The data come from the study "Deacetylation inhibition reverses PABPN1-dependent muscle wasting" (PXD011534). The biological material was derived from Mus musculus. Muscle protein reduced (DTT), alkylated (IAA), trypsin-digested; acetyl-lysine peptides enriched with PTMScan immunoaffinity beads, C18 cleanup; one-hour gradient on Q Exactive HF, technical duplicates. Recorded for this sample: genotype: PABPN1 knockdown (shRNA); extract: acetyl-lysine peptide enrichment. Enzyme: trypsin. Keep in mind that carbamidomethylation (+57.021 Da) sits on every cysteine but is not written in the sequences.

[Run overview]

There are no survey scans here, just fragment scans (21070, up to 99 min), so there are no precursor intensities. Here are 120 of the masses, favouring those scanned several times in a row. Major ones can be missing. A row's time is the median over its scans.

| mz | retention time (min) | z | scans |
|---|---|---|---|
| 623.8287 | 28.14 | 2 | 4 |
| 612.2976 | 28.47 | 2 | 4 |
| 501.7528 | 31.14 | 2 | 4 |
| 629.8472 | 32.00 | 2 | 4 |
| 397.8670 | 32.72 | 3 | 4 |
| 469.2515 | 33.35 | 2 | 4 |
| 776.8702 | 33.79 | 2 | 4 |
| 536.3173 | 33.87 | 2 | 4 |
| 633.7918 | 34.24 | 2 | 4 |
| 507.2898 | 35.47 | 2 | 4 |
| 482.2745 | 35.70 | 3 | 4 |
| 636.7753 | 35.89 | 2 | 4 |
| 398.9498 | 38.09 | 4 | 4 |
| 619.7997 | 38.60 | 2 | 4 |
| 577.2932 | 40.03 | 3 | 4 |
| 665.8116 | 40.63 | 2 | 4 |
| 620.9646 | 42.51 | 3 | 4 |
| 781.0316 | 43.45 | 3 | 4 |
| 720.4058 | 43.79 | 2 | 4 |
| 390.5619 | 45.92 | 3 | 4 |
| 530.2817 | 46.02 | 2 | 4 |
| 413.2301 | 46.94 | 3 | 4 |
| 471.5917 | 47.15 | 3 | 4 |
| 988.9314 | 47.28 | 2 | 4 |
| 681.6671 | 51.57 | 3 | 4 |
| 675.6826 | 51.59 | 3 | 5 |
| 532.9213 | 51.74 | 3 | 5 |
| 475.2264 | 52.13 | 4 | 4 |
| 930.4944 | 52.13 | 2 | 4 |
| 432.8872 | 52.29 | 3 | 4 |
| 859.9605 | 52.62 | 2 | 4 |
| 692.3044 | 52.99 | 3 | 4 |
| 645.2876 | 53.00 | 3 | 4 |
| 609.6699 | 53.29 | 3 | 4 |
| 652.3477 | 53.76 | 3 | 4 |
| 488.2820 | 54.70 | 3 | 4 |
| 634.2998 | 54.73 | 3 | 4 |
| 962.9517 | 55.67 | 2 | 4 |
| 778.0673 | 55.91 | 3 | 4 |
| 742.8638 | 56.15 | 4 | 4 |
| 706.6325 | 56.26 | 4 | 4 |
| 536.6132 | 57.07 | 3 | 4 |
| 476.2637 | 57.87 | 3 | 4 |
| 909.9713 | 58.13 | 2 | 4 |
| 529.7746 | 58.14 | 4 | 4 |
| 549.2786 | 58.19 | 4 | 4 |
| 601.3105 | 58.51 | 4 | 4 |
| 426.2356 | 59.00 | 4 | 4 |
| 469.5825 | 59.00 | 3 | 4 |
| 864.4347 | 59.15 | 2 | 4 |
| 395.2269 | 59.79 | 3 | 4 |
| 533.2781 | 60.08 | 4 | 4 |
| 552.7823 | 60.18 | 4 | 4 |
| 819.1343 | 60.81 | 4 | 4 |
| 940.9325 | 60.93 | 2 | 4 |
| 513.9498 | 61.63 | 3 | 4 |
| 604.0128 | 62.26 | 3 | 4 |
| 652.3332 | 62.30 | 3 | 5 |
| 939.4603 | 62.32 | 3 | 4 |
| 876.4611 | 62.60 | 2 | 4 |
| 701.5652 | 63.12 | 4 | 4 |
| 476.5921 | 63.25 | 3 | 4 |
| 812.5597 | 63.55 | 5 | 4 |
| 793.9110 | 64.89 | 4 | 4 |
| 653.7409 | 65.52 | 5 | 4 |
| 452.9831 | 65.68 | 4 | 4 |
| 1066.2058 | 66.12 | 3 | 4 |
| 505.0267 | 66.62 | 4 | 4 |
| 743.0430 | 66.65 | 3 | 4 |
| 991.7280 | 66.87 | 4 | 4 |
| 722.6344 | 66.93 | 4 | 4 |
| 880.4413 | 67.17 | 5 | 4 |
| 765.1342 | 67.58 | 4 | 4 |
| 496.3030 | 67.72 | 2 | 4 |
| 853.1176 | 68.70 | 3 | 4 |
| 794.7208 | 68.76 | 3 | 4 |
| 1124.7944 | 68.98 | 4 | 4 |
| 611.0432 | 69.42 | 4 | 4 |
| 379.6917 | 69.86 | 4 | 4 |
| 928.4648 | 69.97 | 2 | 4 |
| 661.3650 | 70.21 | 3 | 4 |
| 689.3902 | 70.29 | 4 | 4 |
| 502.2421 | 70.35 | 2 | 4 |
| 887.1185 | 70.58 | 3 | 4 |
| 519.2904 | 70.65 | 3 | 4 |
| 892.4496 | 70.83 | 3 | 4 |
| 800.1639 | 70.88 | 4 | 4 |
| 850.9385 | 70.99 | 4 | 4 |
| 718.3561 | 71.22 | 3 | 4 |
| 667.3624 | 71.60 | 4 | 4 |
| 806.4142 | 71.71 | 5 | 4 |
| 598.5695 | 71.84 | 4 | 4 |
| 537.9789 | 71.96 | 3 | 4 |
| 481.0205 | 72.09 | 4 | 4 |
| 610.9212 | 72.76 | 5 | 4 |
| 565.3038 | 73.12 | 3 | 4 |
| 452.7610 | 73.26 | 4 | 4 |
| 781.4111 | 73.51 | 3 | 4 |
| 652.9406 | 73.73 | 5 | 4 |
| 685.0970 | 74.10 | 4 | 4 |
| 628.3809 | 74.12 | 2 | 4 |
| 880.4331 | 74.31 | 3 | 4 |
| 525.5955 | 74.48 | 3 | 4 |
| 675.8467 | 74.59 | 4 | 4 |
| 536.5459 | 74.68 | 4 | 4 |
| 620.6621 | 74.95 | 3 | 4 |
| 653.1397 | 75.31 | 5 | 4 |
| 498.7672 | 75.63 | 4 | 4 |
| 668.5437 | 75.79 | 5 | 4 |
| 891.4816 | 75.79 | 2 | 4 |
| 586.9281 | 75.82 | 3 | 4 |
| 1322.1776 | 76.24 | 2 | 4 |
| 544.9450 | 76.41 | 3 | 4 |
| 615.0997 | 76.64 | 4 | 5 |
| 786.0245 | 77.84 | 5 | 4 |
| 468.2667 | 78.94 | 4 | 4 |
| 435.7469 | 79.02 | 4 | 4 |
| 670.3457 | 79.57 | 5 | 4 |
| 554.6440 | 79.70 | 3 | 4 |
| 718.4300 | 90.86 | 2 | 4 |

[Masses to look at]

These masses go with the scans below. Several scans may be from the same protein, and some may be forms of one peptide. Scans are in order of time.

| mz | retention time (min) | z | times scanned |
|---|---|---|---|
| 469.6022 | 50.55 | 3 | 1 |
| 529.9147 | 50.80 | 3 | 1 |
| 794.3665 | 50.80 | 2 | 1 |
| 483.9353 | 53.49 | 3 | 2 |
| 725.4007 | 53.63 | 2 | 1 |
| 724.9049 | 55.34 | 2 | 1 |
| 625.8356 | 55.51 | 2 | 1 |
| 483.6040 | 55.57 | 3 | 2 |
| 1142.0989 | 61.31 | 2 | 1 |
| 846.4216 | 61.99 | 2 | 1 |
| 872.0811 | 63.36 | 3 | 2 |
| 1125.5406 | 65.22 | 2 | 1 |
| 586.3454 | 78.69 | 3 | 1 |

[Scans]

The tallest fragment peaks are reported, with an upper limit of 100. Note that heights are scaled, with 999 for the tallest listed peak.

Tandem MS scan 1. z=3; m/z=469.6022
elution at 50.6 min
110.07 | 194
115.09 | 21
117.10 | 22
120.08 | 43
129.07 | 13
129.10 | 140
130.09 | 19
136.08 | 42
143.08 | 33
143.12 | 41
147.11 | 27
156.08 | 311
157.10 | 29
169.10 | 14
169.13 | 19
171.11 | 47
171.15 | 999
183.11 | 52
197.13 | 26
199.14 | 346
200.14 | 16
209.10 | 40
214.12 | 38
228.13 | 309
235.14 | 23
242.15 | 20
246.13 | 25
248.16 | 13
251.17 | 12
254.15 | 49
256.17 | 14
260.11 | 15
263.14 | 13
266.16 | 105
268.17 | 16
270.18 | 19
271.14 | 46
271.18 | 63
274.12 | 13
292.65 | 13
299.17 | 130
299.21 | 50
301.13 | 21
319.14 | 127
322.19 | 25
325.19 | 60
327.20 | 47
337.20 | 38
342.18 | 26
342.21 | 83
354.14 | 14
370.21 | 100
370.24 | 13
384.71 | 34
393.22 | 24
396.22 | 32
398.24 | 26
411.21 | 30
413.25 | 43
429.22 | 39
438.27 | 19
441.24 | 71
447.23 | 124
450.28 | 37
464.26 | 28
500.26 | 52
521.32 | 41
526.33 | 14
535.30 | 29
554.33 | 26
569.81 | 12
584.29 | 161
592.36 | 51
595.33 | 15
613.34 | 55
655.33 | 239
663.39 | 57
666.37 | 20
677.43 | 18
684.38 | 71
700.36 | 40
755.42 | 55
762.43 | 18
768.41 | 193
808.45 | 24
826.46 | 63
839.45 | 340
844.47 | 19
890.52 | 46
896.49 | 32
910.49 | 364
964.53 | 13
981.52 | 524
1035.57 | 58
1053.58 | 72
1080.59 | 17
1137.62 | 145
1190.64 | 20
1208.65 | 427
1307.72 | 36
Assigned peaks:
156.08	y1
319.14	y2
447.23	y3
584.29	y4
292.65	y4²⁺
655.33	y5
768.41	y6
384.71	y6²⁺
839.45	y7
910.49	y8
981.52	y9
1080.59	y10
1137.62	y11
1208.65	y12
1307.72	y13
199.14	b2
270.18	b3
327.20	b4
301.13	y2-H2O
429.22	y3-H2O
171.15	a2
299.21	a4
115.09	int AA-CO
129.07	int AG
129.10	int GV-CO
143.08	int AA
143.12	int VA-CO
157.10	int GV
171.11	int VA
209.10	int AH
214.12	int AAA
228.13	int VAG
242.15	int VAA
256.17	int AAL
266.16	int HK
299.17	int AGVA
322.19	int LAH
337.20	int AHK
393.22	int ALAH
450.28	int LAHK
500.26	int AHKY
110.07	imm. H
136.08	imm. Y
Peptide candidates:
1. VVAGVAAALAHKYH 99%
From: Beta-globin (Hbb-bs, A8DUK4)

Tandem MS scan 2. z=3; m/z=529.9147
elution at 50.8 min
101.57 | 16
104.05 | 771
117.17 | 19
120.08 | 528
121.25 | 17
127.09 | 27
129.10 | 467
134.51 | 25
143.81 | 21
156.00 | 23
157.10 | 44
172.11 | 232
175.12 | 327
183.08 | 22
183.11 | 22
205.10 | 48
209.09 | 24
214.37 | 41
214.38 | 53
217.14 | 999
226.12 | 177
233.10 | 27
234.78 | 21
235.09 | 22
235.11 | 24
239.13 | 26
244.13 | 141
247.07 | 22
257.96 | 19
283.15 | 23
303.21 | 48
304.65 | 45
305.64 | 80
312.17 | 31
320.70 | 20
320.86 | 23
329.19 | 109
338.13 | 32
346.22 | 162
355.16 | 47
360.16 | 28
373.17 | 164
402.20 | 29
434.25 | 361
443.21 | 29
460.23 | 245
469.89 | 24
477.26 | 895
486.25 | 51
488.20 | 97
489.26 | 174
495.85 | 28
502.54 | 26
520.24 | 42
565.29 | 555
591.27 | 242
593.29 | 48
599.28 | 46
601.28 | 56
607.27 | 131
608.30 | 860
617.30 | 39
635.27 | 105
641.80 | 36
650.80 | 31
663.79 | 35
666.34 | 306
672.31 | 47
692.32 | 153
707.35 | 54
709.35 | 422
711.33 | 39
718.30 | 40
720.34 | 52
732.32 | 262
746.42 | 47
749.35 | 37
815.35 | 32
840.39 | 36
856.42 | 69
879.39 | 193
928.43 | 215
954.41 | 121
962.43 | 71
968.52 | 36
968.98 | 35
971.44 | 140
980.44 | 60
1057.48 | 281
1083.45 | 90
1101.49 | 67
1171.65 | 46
Assigned peaks:
175.12	y1
346.22	y2
477.26	y3
239.13	y3²⁺
608.30	y4
304.65	y4²⁺
709.35	y5
856.42	y6
971.44	y7
672.31	y10²⁺
360.16	b3
617.30	b5
732.32	b6
879.39	b7
980.44	b8
329.19	y2-NH3
460.23	y3-NH3
591.27	y4-NH3
692.32	y5-NH3
954.41	y7-NH3
1083.45	y8-NH3
663.79	y10-NH3²⁺
599.28	b5-H2O
962.43	b8-H2O
217.14	a2
205.10	int TM-CO
233.10	int TM
244.13	int DK
355.16	int DKE-H2O
373.17	int DKE
486.25	int LDKE
488.20	int DKED
520.24	int KEDF
104.05	imm. M
120.08	imm. F
Peptide candidates:
1. MLDKEDFTMMK(carb)R 90%
From: Glycogen [starch] synthase, muscle (Gys1, Q9Z1E4)

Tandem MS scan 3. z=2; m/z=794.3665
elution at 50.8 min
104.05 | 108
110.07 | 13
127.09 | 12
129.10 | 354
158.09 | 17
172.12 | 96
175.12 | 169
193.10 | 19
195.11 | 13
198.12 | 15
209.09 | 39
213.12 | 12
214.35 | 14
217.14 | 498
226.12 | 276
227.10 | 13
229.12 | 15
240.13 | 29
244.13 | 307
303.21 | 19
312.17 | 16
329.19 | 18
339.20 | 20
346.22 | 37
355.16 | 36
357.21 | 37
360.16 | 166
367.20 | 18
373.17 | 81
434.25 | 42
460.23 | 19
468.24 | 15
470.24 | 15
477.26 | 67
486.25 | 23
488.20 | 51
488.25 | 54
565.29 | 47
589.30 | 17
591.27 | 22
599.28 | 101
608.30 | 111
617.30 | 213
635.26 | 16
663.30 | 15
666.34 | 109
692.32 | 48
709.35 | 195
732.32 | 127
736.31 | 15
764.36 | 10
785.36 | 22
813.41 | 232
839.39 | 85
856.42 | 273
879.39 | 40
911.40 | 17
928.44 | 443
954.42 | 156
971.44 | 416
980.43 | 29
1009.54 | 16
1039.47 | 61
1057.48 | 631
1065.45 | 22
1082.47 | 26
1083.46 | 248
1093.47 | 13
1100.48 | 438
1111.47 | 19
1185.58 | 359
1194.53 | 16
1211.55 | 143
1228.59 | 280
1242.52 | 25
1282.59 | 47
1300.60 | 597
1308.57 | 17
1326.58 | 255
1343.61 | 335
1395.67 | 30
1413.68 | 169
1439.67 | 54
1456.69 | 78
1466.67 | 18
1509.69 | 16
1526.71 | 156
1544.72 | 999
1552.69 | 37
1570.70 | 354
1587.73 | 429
Same neutral mass as scan 2, at another charge and at about the same time. Recurring here: that scan's b8, y1, y2, y3, y4, y5, y6 and y7.
Assigned peaks:
175.12	y1
346.22	y2
477.26	y3
608.30	y4
709.35	y5
856.42	y6
971.44	y7
1100.48	y8
1228.59	y9
1343.61	y10
1456.69	y11
360.16	b3
488.25	b4
617.30	b5
732.32	b6
879.39	b7
980.43	b8
1111.47	b9
1242.52	b10
158.09	y1-NH3
329.19	y2-NH3
460.23	y3-NH3
591.27	y4-NH3
692.32	y5-NH3
839.39	y6-NH3
954.42	y7-NH3
1082.47	y8-H2O
1083.46	y8-NH3
1211.55	y9-NH3
1326.58	y10-NH3
663.30	y10-H2O²⁺
1439.67	y11-NH3
470.24	b4-H2O
599.28	b5-H2O
1093.47	b9-H2O
217.14	a2
589.30	a5
785.36	p-H2O²⁺
1587.73	p
229.12	int LD
244.13	int DK
355.16	int DKE-H2O
357.21	int LDK
373.17	int DKE
486.25	int LDKE
488.20	int DKED
104.05	imm. M
Peptide candidates:
1. MLDKEDFTMMK(carb)R 90%
From: Glycogen [starch] synthase, muscle (Gys1, Q9Z1E4)

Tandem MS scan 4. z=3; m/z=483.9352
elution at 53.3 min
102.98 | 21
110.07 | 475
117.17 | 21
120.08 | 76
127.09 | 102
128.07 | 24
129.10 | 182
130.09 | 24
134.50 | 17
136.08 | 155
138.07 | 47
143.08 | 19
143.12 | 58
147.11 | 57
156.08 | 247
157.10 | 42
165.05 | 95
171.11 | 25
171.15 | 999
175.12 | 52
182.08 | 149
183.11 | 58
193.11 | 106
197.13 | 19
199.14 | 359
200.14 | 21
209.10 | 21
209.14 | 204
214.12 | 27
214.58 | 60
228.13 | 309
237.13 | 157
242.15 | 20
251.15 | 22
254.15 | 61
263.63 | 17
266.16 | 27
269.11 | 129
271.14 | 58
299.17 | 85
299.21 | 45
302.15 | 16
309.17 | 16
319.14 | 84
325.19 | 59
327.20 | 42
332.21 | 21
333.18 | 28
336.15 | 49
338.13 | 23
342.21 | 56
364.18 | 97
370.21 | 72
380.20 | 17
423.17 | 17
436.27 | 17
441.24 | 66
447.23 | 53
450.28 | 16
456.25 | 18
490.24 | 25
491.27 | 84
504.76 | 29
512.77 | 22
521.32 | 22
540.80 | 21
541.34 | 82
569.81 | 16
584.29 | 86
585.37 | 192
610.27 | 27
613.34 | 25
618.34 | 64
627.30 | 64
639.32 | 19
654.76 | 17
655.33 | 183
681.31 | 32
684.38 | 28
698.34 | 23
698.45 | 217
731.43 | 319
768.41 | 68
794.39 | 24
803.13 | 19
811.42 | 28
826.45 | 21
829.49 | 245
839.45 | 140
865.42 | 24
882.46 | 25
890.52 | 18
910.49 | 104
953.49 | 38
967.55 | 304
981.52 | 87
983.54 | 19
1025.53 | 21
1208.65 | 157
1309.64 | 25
Compared with scan 1, this peptide measures about 43.00 Da heavier. Recurring here: that scan's y3, y4, y5, y6, y7, y8, y9 and y12. Shifted by that mass: that scan's b2 to 242.15, b4 to 370.21.
Assigned peaks:
156.08	y1
319.14	y2
447.23	y3
584.29	y4
655.33	y5
768.41	y6
839.45	y7
910.49	y8
981.52	y9
491.27	y9²⁺
540.80	y10²⁺
1208.65	y12
143.08	b1
242.15	b2
370.21	b4
138.07	y1-H2O
342.21	a4
214.12	int AAA
228.13	int VAG
299.17	int AGVA
327.20	int VAGV
450.28	int LAHK
110.07	imm. H
136.08	imm. Y
Peptide candidates:
1. (carb)-VVAGVAAALAHKYH 85%
From: Beta-globin (Hbb-bs, A8DUK4)

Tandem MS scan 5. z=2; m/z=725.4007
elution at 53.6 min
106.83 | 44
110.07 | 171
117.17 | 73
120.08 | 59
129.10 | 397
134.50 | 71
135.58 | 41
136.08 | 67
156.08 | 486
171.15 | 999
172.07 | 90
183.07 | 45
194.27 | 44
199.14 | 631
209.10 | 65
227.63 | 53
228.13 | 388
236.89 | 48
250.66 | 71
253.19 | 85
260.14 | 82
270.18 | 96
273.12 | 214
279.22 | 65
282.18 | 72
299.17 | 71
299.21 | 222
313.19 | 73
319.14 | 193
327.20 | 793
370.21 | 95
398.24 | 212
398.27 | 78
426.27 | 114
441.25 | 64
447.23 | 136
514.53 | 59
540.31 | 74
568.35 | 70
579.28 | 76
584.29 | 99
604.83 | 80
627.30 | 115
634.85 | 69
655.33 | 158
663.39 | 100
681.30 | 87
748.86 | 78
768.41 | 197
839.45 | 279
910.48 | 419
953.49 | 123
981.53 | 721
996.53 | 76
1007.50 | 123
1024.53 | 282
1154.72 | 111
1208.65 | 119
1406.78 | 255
Assigned peaks:
156.08	y1
319.14	y2
447.23	y3
584.29	y4
655.33	y5
768.41	y6
839.45	y7
910.48	y8
981.53	y9
1208.65	y12
604.83	y12²⁺
313.19	b3
370.21	b4
540.31	b6
228.13	int VAG
299.17	int AGVA
327.20	int VAGV
110.07	imm. H
136.08	imm. Y
Peptide candidates:
1. (carb)-VVAGVAAALAHKYH 30%
From: Beta-globin (Hbb-bs, A8DUK4), if the peptide is right

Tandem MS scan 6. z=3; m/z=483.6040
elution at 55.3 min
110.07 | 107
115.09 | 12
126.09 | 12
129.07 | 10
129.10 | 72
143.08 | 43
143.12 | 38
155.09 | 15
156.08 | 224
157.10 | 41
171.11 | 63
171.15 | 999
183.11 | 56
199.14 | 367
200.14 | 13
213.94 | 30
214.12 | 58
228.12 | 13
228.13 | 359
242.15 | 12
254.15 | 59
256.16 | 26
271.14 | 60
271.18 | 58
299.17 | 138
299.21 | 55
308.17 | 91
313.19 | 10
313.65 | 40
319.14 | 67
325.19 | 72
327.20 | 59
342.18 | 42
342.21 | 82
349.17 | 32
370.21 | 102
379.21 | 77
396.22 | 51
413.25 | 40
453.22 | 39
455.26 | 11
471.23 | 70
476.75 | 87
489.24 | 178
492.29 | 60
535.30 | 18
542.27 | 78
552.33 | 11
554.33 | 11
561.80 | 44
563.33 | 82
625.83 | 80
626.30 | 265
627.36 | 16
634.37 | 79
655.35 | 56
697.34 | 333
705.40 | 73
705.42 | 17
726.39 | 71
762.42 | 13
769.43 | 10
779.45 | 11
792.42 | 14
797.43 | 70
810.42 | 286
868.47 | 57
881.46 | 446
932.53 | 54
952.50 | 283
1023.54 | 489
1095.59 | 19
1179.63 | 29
Against scan 1, the neutral mass is about 42.01 Da heavier. Shared peaks include that scan's b2, b4, y1 and y2. Moved by the same mass, divided by the ion's charge: that scan's y3 to 489.24, y4 to 626.30, y4²⁺ to 313.65, y5 to 697.34, y6 to 810.42.
Assigned peaks:
156.08	y1
319.14	y2
489.24	y3
626.30	y4
313.65	y4²⁺
697.34	y5
349.17	y5²⁺
810.42	y6
881.46	y7
952.50	y8
476.75	y8²⁺
1023.54	y9
561.80	y10²⁺
1179.63	y11
625.83	y12²⁺
199.14	b2
327.20	b4
471.23	y3-H2O
171.15	a2
299.21	a4
115.09	int AA-CO
129.07	int AG
129.10	int GV-CO
143.08	int AA
157.10	int GV
171.11	int VA
214.12	int AAA
228.13	int VAG
242.15	int VAA
256.16	int AAL
299.17	int AGVA
308.17	int HK(ac)
313.19	int VAAA
379.21	int AHK(ac)
492.29	int LAHK(ac)
542.27	int AHK(ac)Y
110.07	imm. H
126.09	imm. K(ac)-NH3
143.12	imm. K(ac)
Peptide candidates:
1. VVAGVAAALAHK(ac)YH 99%
From: Beta-globin (Hbb-bs, A8DUK4)

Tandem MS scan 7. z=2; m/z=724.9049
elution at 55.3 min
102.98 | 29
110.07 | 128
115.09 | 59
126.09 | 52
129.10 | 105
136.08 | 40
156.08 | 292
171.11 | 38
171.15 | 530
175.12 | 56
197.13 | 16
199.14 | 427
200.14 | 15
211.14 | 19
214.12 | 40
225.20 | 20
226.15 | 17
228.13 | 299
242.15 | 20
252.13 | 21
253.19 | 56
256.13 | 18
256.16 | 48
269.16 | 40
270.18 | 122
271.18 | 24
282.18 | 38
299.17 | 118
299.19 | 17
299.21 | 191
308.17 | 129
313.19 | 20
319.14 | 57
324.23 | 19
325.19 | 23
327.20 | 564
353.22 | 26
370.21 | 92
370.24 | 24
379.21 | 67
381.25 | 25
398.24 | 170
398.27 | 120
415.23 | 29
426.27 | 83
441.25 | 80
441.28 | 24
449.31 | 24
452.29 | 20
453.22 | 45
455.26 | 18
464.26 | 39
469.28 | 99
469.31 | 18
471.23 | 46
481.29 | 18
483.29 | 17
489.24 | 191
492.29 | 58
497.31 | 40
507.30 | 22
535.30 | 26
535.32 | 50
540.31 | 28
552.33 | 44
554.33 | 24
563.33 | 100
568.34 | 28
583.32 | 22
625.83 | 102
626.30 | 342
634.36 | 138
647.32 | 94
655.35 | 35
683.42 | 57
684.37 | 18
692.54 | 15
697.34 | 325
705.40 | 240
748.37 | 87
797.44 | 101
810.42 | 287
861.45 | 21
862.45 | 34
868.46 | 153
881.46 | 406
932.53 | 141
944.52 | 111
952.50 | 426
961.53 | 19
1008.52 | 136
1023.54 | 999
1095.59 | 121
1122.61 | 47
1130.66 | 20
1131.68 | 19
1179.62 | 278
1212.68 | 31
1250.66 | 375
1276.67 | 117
The same neutral mass as scan 6, at another charge and at about the same time. Recurring here: scan 6's y4, y5, y6, y7, y8, y9, y11 and y12²⁺.
Assigned peaks:
156.08	y1
319.14	y2
489.24	y3
626.30	y4
697.34	y5
810.42	y6
881.46	y7
952.50	y8
1023.54	y9
1122.61	y10
1179.62	y11
1250.66	y12
625.83	y12²⁺
199.14	b2
270.18	b3
327.20	b4
426.27	b5
497.31	b6
568.34	b7
1130.66	b12
471.23	y3-H2O
171.15	a2
299.21	a4
469.31	a6
171.11	int VA
214.12	int AAA
228.13	int VAG
242.15	int VAA
256.16	int AAL
299.17	int AGVA
308.17	int HK(ac)
313.19	int VAAA
379.21	int AHK(ac)
492.29	int LAHK(ac)
110.07	imm. H
126.09	imm. K(ac)-NH3
136.08	imm. Y
Peptide candidates:
1. VVAGVAAALAHK(ac)YH 99%
From: Beta-globin (Hbb-bs, A8DUK4)

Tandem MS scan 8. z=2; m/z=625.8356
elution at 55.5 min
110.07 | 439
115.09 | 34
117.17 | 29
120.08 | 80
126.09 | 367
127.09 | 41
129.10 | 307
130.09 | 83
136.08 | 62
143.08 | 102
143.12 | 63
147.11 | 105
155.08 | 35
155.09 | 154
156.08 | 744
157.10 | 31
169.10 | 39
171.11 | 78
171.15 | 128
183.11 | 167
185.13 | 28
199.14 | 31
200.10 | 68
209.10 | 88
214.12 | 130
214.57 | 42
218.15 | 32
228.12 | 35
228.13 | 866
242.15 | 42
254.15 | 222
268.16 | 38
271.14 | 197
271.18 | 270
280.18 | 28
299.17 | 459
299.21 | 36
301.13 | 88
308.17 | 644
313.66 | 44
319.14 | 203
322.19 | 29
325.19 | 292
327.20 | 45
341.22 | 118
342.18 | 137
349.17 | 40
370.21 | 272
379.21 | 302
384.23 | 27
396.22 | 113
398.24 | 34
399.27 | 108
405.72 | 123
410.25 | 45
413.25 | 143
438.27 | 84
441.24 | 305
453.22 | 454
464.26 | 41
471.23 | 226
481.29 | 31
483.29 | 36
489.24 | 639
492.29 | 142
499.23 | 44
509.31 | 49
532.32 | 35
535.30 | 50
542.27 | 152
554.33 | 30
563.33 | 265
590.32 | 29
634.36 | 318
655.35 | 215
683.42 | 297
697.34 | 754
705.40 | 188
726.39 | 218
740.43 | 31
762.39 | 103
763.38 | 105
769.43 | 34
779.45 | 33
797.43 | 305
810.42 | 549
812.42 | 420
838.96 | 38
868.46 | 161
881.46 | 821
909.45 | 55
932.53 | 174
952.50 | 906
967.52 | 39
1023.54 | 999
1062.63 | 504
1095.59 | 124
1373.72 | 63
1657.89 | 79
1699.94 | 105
Compared with scan 6, this peptide measures about 198.13 Da lighter. The peaks in common include scan 6's y1, y2, y3, y5, y6, y7, y8 and y9.
Assigned peaks:
156.08	y1
319.14	y2
489.24	y3
697.34	y5
810.42	y6
405.72	y6²⁺
881.46	y7
952.50	y8
1023.54	y9
590.32	y11²⁺
228.13	b3
299.17	b4
370.21	b5
441.24	b6
554.33	b7
932.53	b10
1095.59	b11
301.13	y2-H2O
471.23	y3-H2O
271.18	a4
413.25	a6
115.09	int AA-CO
129.10	int GV-CO
143.08	int AA
157.10	int GV
171.11	int VA
185.13	int AL
209.10	int AH
214.12	int AAA
242.15	int VAA
280.18	int HK(ac)-CO
308.17	int HK(ac)
322.19	int LAH
327.20	int AAAL
379.21	int AHK(ac)
492.29	int LAHK(ac)
542.27	int AHK(ac)Y
110.07	imm. H
126.09	imm. K(ac)-NH3
136.08	imm. Y
143.12	imm. K(ac)
Peptide candidates:
1. AGVAAALAHK(ac)YH 99%
From: Beta-globin (Hbb-bs, A8DUK4)

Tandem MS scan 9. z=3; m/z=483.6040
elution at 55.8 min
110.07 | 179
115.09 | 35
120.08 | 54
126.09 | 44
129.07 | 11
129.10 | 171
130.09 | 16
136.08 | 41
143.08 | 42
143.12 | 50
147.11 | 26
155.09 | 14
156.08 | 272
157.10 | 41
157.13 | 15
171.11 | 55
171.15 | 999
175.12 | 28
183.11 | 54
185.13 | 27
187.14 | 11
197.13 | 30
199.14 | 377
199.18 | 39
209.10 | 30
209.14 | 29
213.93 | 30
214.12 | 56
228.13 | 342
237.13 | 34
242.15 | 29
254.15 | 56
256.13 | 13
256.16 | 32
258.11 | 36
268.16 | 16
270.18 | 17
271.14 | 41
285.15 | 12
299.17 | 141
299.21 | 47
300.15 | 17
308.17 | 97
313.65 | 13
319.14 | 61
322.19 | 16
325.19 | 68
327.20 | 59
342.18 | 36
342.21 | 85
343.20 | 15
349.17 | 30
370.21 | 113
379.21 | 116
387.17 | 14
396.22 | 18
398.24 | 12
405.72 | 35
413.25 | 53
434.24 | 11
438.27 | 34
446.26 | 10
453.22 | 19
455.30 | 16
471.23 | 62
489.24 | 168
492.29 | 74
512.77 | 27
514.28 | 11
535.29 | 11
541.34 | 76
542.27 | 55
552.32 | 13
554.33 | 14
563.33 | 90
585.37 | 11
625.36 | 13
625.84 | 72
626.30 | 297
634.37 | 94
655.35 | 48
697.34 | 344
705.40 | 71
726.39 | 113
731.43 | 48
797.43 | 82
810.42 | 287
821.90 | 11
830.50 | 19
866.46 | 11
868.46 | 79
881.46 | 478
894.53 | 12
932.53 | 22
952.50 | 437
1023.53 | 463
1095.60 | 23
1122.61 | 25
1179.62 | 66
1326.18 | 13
The same precursor as scan 6 and at about the same time. The peaks in common include scan 6's y5, y5²⁺, y6, y7, y8, y9, y11 and y12²⁺.
Assigned peaks:
156.08	y1
319.14	y2
489.24	y3
626.30	y4
313.65	y4²⁺
697.34	y5
349.17	y5²⁺
810.42	y6
405.72	y6²⁺
881.46	y7
952.50	y8
1023.53	y9
1122.61	y10
1179.62	y11
625.84	y12²⁺
199.14	b2
270.18	b3
327.20	b4
471.23	y3-H2O
171.15	a2
299.21	a4
115.09	int AA-CO
129.07	int AG
129.10	int GV-CO
143.08	int AA
157.10	int GV
157.13	int AL-CO
171.11	int VA
185.13	int AL
209.10	int AH
214.12	int AAA
228.13	int VAG
242.15	int VAA
256.16	int AAL
299.17	int AGVA
308.17	int HK(ac)
322.19	int LAH
379.21	int AHK(ac)
492.29	int LAHK(ac)
542.27	int AHK(ac)Y
110.07	imm. H
126.09	imm. K(ac)-NH3
136.08	imm. Y
143.12	imm. K(ac)
Peptide candidates:
1. VVAGVAAALAHK(ac)YH 99%
From: Beta-globin (Hbb-bs, A8DUK4)

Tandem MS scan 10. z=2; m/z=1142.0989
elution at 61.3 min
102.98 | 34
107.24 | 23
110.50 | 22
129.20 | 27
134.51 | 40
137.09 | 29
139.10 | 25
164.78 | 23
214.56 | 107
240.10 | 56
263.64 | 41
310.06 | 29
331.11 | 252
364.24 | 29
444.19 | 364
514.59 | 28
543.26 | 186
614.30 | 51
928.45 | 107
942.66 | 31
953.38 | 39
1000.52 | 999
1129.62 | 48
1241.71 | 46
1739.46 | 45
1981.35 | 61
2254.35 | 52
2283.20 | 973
Assigned peaks:
1000.52	y8
1241.71	y10
331.11	b3
444.19	b4
543.26	b5
614.30	b6
928.45	b9
2283.20	p
Peptide candidates:
1. (ac)-ACGLVASNLNLKPGECLK(ac)VR 90%
From: Galectin-1 (Lgals1, P16045)

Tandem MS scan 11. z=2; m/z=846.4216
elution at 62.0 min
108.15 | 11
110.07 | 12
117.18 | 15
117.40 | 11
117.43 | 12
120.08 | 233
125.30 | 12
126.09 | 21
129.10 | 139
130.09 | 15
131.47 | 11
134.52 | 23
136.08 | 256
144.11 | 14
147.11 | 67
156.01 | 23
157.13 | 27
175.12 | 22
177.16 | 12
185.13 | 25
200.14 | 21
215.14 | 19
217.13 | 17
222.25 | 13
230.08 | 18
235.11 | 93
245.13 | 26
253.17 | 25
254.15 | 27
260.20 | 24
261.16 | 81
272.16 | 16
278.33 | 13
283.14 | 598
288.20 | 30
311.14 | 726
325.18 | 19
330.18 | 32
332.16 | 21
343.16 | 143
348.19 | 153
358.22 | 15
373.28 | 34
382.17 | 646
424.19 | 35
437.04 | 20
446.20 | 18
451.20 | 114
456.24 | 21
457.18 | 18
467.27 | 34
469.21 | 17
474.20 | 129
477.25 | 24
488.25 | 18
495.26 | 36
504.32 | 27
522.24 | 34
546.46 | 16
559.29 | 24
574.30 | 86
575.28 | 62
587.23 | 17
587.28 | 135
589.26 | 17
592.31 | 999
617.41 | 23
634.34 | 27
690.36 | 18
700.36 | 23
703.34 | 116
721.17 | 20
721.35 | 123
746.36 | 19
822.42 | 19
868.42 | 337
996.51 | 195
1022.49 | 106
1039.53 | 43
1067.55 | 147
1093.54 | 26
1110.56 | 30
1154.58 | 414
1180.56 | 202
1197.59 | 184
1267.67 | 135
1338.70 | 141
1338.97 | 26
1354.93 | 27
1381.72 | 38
Assigned peaks: no ion series assigned
Peptide candidates: unidentified

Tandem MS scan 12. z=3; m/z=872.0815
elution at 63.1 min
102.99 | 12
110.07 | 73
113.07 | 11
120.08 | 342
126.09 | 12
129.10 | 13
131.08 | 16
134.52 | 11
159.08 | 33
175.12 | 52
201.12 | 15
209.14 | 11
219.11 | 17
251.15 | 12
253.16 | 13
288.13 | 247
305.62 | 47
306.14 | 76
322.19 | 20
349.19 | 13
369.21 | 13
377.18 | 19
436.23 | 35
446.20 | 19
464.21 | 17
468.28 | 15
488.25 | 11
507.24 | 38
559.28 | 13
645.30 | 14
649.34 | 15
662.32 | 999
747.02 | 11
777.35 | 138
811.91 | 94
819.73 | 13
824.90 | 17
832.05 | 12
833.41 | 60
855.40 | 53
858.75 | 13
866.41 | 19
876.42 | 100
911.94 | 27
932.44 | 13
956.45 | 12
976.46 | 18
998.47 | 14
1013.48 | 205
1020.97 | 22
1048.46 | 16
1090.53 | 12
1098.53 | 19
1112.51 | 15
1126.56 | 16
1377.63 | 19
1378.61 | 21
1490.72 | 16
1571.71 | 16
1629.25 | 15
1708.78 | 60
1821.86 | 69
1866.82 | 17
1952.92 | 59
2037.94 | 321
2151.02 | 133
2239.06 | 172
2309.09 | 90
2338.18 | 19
Assigned peaks:
175.12	y1
322.19	y2
436.23	y3
662.32	y5
777.35	y6
876.42	y7
1013.48	y8
507.24	y8²⁺
1126.56	y9
1571.71	y12
1708.78	y13
1821.86	y14
2037.94	y16
2151.02	y17
2309.09	y19
159.08	b2
306.14	b3
377.18	b4
464.21	b5
1952.92	b17
645.30	y5-NH3
288.13	b3-H2O
446.20	b5-H2O
559.28	b6-H2O
131.08	a2
349.19	a4
866.41	p-NH3³⁺
201.12	int SL
219.11	int FA
251.15	int LH
110.07	imm. H
120.08	imm. F
126.09	imm. K(ac)-NH3
Peptide candidates:
1. GTFASLSELHCDK(ac)LHVDPENFR 99%
From: Beta-globin (Hbb-bs, A8DUK4) (or a close relative)

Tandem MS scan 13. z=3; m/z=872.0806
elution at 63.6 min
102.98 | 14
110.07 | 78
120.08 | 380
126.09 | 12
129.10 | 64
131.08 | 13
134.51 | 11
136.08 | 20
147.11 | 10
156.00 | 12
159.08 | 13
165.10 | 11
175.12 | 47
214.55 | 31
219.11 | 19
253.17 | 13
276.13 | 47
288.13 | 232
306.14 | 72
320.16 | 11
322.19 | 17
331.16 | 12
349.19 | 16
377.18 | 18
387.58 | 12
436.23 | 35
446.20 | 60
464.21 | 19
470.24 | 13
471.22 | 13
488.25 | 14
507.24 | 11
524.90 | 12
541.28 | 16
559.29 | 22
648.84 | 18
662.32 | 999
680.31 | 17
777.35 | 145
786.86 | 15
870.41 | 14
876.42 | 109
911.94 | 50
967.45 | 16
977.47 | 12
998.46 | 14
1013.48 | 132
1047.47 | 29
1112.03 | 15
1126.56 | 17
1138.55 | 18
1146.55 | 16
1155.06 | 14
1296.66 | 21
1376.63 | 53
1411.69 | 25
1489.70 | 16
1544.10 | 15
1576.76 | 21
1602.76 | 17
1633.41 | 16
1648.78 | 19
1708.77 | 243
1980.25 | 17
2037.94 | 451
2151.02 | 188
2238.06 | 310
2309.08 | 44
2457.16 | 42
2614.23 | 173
Same precursor as scan 12 and at about the same time. The peaks in common include scan 12's y7, y8, y8²⁺, y9, y13, y16, y17 and y19.
Assigned peaks:
175.12	y1
322.19	y2
436.23	y3
662.32	y5
777.35	y6
876.42	y7
1013.48	y8
507.24	y8²⁺
1126.56	y9
1296.66	y10
648.84	y10²⁺
1411.69	y11
1708.77	y13
2037.94	y16
2151.02	y17
2238.06	y18
2309.08	y19
1155.06	y19²⁺
159.08	b2
306.14	b3
377.18	b4
464.21	b5
967.45	y15-NH3²⁺
288.13	b3-H2O
446.20	b5-H2O
559.29	b6-H2O
131.08	a2
349.19	a4
2614.23	p
219.11	int FA
320.16	int TFA
110.07	imm. H
120.08	imm. F
126.09	imm. K(ac)-NH3
Peptide candidates:
1. GTFASLSELHCDK(ac)LHVDPENFR 99%
From: Beta-globin (Hbb-bs, A8DUK4) (or a close relative)

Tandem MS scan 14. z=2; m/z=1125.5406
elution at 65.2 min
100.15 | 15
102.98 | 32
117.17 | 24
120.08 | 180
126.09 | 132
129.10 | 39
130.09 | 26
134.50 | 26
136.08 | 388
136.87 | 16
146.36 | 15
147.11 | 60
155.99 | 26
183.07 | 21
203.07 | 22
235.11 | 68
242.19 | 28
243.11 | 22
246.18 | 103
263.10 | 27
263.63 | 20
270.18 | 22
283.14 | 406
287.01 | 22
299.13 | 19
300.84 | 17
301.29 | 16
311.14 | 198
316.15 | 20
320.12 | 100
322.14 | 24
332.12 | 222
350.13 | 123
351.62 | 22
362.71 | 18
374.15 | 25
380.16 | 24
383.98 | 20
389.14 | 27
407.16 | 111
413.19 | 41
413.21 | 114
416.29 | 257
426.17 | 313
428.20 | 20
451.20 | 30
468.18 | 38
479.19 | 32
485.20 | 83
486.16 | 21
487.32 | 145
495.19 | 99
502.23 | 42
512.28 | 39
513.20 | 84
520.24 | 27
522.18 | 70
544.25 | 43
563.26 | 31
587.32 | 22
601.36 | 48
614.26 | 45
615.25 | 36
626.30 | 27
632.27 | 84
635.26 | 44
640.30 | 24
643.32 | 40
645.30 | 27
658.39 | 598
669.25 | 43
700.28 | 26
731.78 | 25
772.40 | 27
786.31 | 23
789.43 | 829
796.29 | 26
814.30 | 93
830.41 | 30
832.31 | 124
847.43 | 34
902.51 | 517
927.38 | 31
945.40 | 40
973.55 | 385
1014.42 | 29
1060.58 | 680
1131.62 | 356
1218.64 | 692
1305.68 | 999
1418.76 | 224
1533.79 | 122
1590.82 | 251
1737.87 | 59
Assigned peaks:
147.11	y1
246.18	y2
416.29	y3
487.32	y4
601.36	y5
658.39	y6
789.43	y7
902.51	y8
973.55	y9
1060.58	y10
1131.62	y11
1218.64	y12
1305.68	y13
1418.76	y14
1533.79	y15
1590.82	y16
1737.87	y17
311.14	b2
426.17	b3
513.20	b4
832.31	b7
945.40	b8
129.10	y1-H2O
130.09	y1-NH3
772.40	y7-NH3
495.19	b4-H2O
814.30	b7-H2O
927.38	b8-H2O
1014.42	b9-H2O
283.14	a2
485.20	a4
203.07	int DS
235.11	int SF
242.19	int K(ac)V-CO
243.11	int GNA
263.10	int FD
270.18	int K(ac)V
316.15	int DLS
320.12	int FGD
332.12	int FDS-H2O
350.13	int FDS
374.15	int MGNA
407.16	int DSFG
413.21	int GNAK(ac)
120.08	imm. F
126.09	imm. K(ac)-NH3
136.08	imm. Y
Peptide candidates:
1. YFDSFGDLSSASAIMGNAK(ac)VK 99%
From: Beta-globin (Hbb-bs, A8DUK4)

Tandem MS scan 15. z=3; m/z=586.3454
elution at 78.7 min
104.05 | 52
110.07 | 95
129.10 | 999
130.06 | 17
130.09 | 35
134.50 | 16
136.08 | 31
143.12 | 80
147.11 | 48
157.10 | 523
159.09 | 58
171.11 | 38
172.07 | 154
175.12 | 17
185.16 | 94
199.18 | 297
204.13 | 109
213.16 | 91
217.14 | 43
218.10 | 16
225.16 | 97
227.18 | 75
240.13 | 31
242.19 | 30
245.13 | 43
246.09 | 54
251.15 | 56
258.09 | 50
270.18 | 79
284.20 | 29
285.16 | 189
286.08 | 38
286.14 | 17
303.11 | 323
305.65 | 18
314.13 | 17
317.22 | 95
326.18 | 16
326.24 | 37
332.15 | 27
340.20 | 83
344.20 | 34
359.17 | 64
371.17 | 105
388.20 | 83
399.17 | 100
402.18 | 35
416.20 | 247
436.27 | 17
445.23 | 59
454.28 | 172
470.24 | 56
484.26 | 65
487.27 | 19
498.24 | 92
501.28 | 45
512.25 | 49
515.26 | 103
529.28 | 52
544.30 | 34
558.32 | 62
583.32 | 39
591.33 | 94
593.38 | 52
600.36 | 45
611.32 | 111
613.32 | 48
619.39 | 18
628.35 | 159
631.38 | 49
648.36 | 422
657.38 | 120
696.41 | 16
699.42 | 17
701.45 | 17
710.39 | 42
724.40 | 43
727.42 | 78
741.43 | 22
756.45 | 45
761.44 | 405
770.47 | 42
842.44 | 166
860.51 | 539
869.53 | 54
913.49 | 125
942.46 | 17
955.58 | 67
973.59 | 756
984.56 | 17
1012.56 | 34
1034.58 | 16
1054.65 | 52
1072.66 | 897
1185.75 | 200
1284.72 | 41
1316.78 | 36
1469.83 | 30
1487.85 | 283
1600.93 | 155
Assigned peaks:
147.11	y1
204.13	y2
317.22	y3
454.28	y4
591.33	y5
648.36	y6
761.44	y7
860.51	y8
973.59	y9
1072.66	y10
1185.75	y11
593.38	y11²⁺
1316.78	y12
1487.85	y14
1600.93	y15
157.10	b1
270.18	b2
130.09	y1-NH3
436.27	y4-H2O
129.10	a1
242.19	a2
143.12	int LG-CO
171.11	int LG
172.07	int GN
185.16	int IV-CO
213.16	int IV
217.14	int MI-CO
218.10	int NM-CO
245.13	int MI
246.09	int NM
251.15	int HL
285.16	int LGN
303.11	int GNM
326.24	int IVI
332.15	int GHH
344.20	int MIV
359.17	int NMI
416.20	int LGNM
445.23	int LGHH
104.05	imm. M
110.07	imm. H
Peptide candidates:
1. (carb)-LLGNMIVIVLGHHLGK 85%
From: Beta-globin (Hbb-bs, A8DUK4)

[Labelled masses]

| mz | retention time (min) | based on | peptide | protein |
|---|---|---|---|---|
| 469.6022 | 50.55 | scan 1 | VVAGVAAALAHKYH | Hbb-bs |
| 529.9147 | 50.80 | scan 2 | MLDKEDFTMMK(carb)R | Gys1 |
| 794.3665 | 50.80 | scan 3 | MLDKEDFTMMK(carb)R | Gys1 |
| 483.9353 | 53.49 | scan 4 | (carb)-VVAGVAAALAHKYH | Hbb-bs |
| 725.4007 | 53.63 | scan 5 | (carb)-VVAGVAAALAHKYH (only a guess) | Hbb-bs, if the peptide is right |
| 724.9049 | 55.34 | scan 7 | VVAGVAAALAHK(ac)YH | Hbb-bs |
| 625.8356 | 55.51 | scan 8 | AGVAAALAHK(ac)YH | Hbb-bs |
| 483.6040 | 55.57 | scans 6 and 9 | VVAGVAAALAHK(ac)YH | Hbb-bs |
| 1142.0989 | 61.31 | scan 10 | (ac)-ACGLVASNLNLKPGECLK(ac)VR | Lgals1 |
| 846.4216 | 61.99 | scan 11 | unknown | - |
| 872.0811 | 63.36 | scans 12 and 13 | GTFASLSELHCDK(ac)LHVDPENFR | Hbb-bs (or a close relative) |
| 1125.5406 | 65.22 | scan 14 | YFDSFGDLSSASAIMGNAK(ac)VK | Hbb-bs |
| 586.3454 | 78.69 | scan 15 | (carb)-LLGNMIVIVLGHHLGK | Hbb-bs |

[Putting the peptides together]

- Scans 1, 4, 6, 7, 8, 9, 12, 13, 14 and 15: 5 peptides of Beta-globin (Hbb-bs, A8DUK4). These scans cover residues 42-62, 84-121 and 134-147 of its 147 residues. 1 of the peptides could also come from a close relative. Scan 5 may belong here too.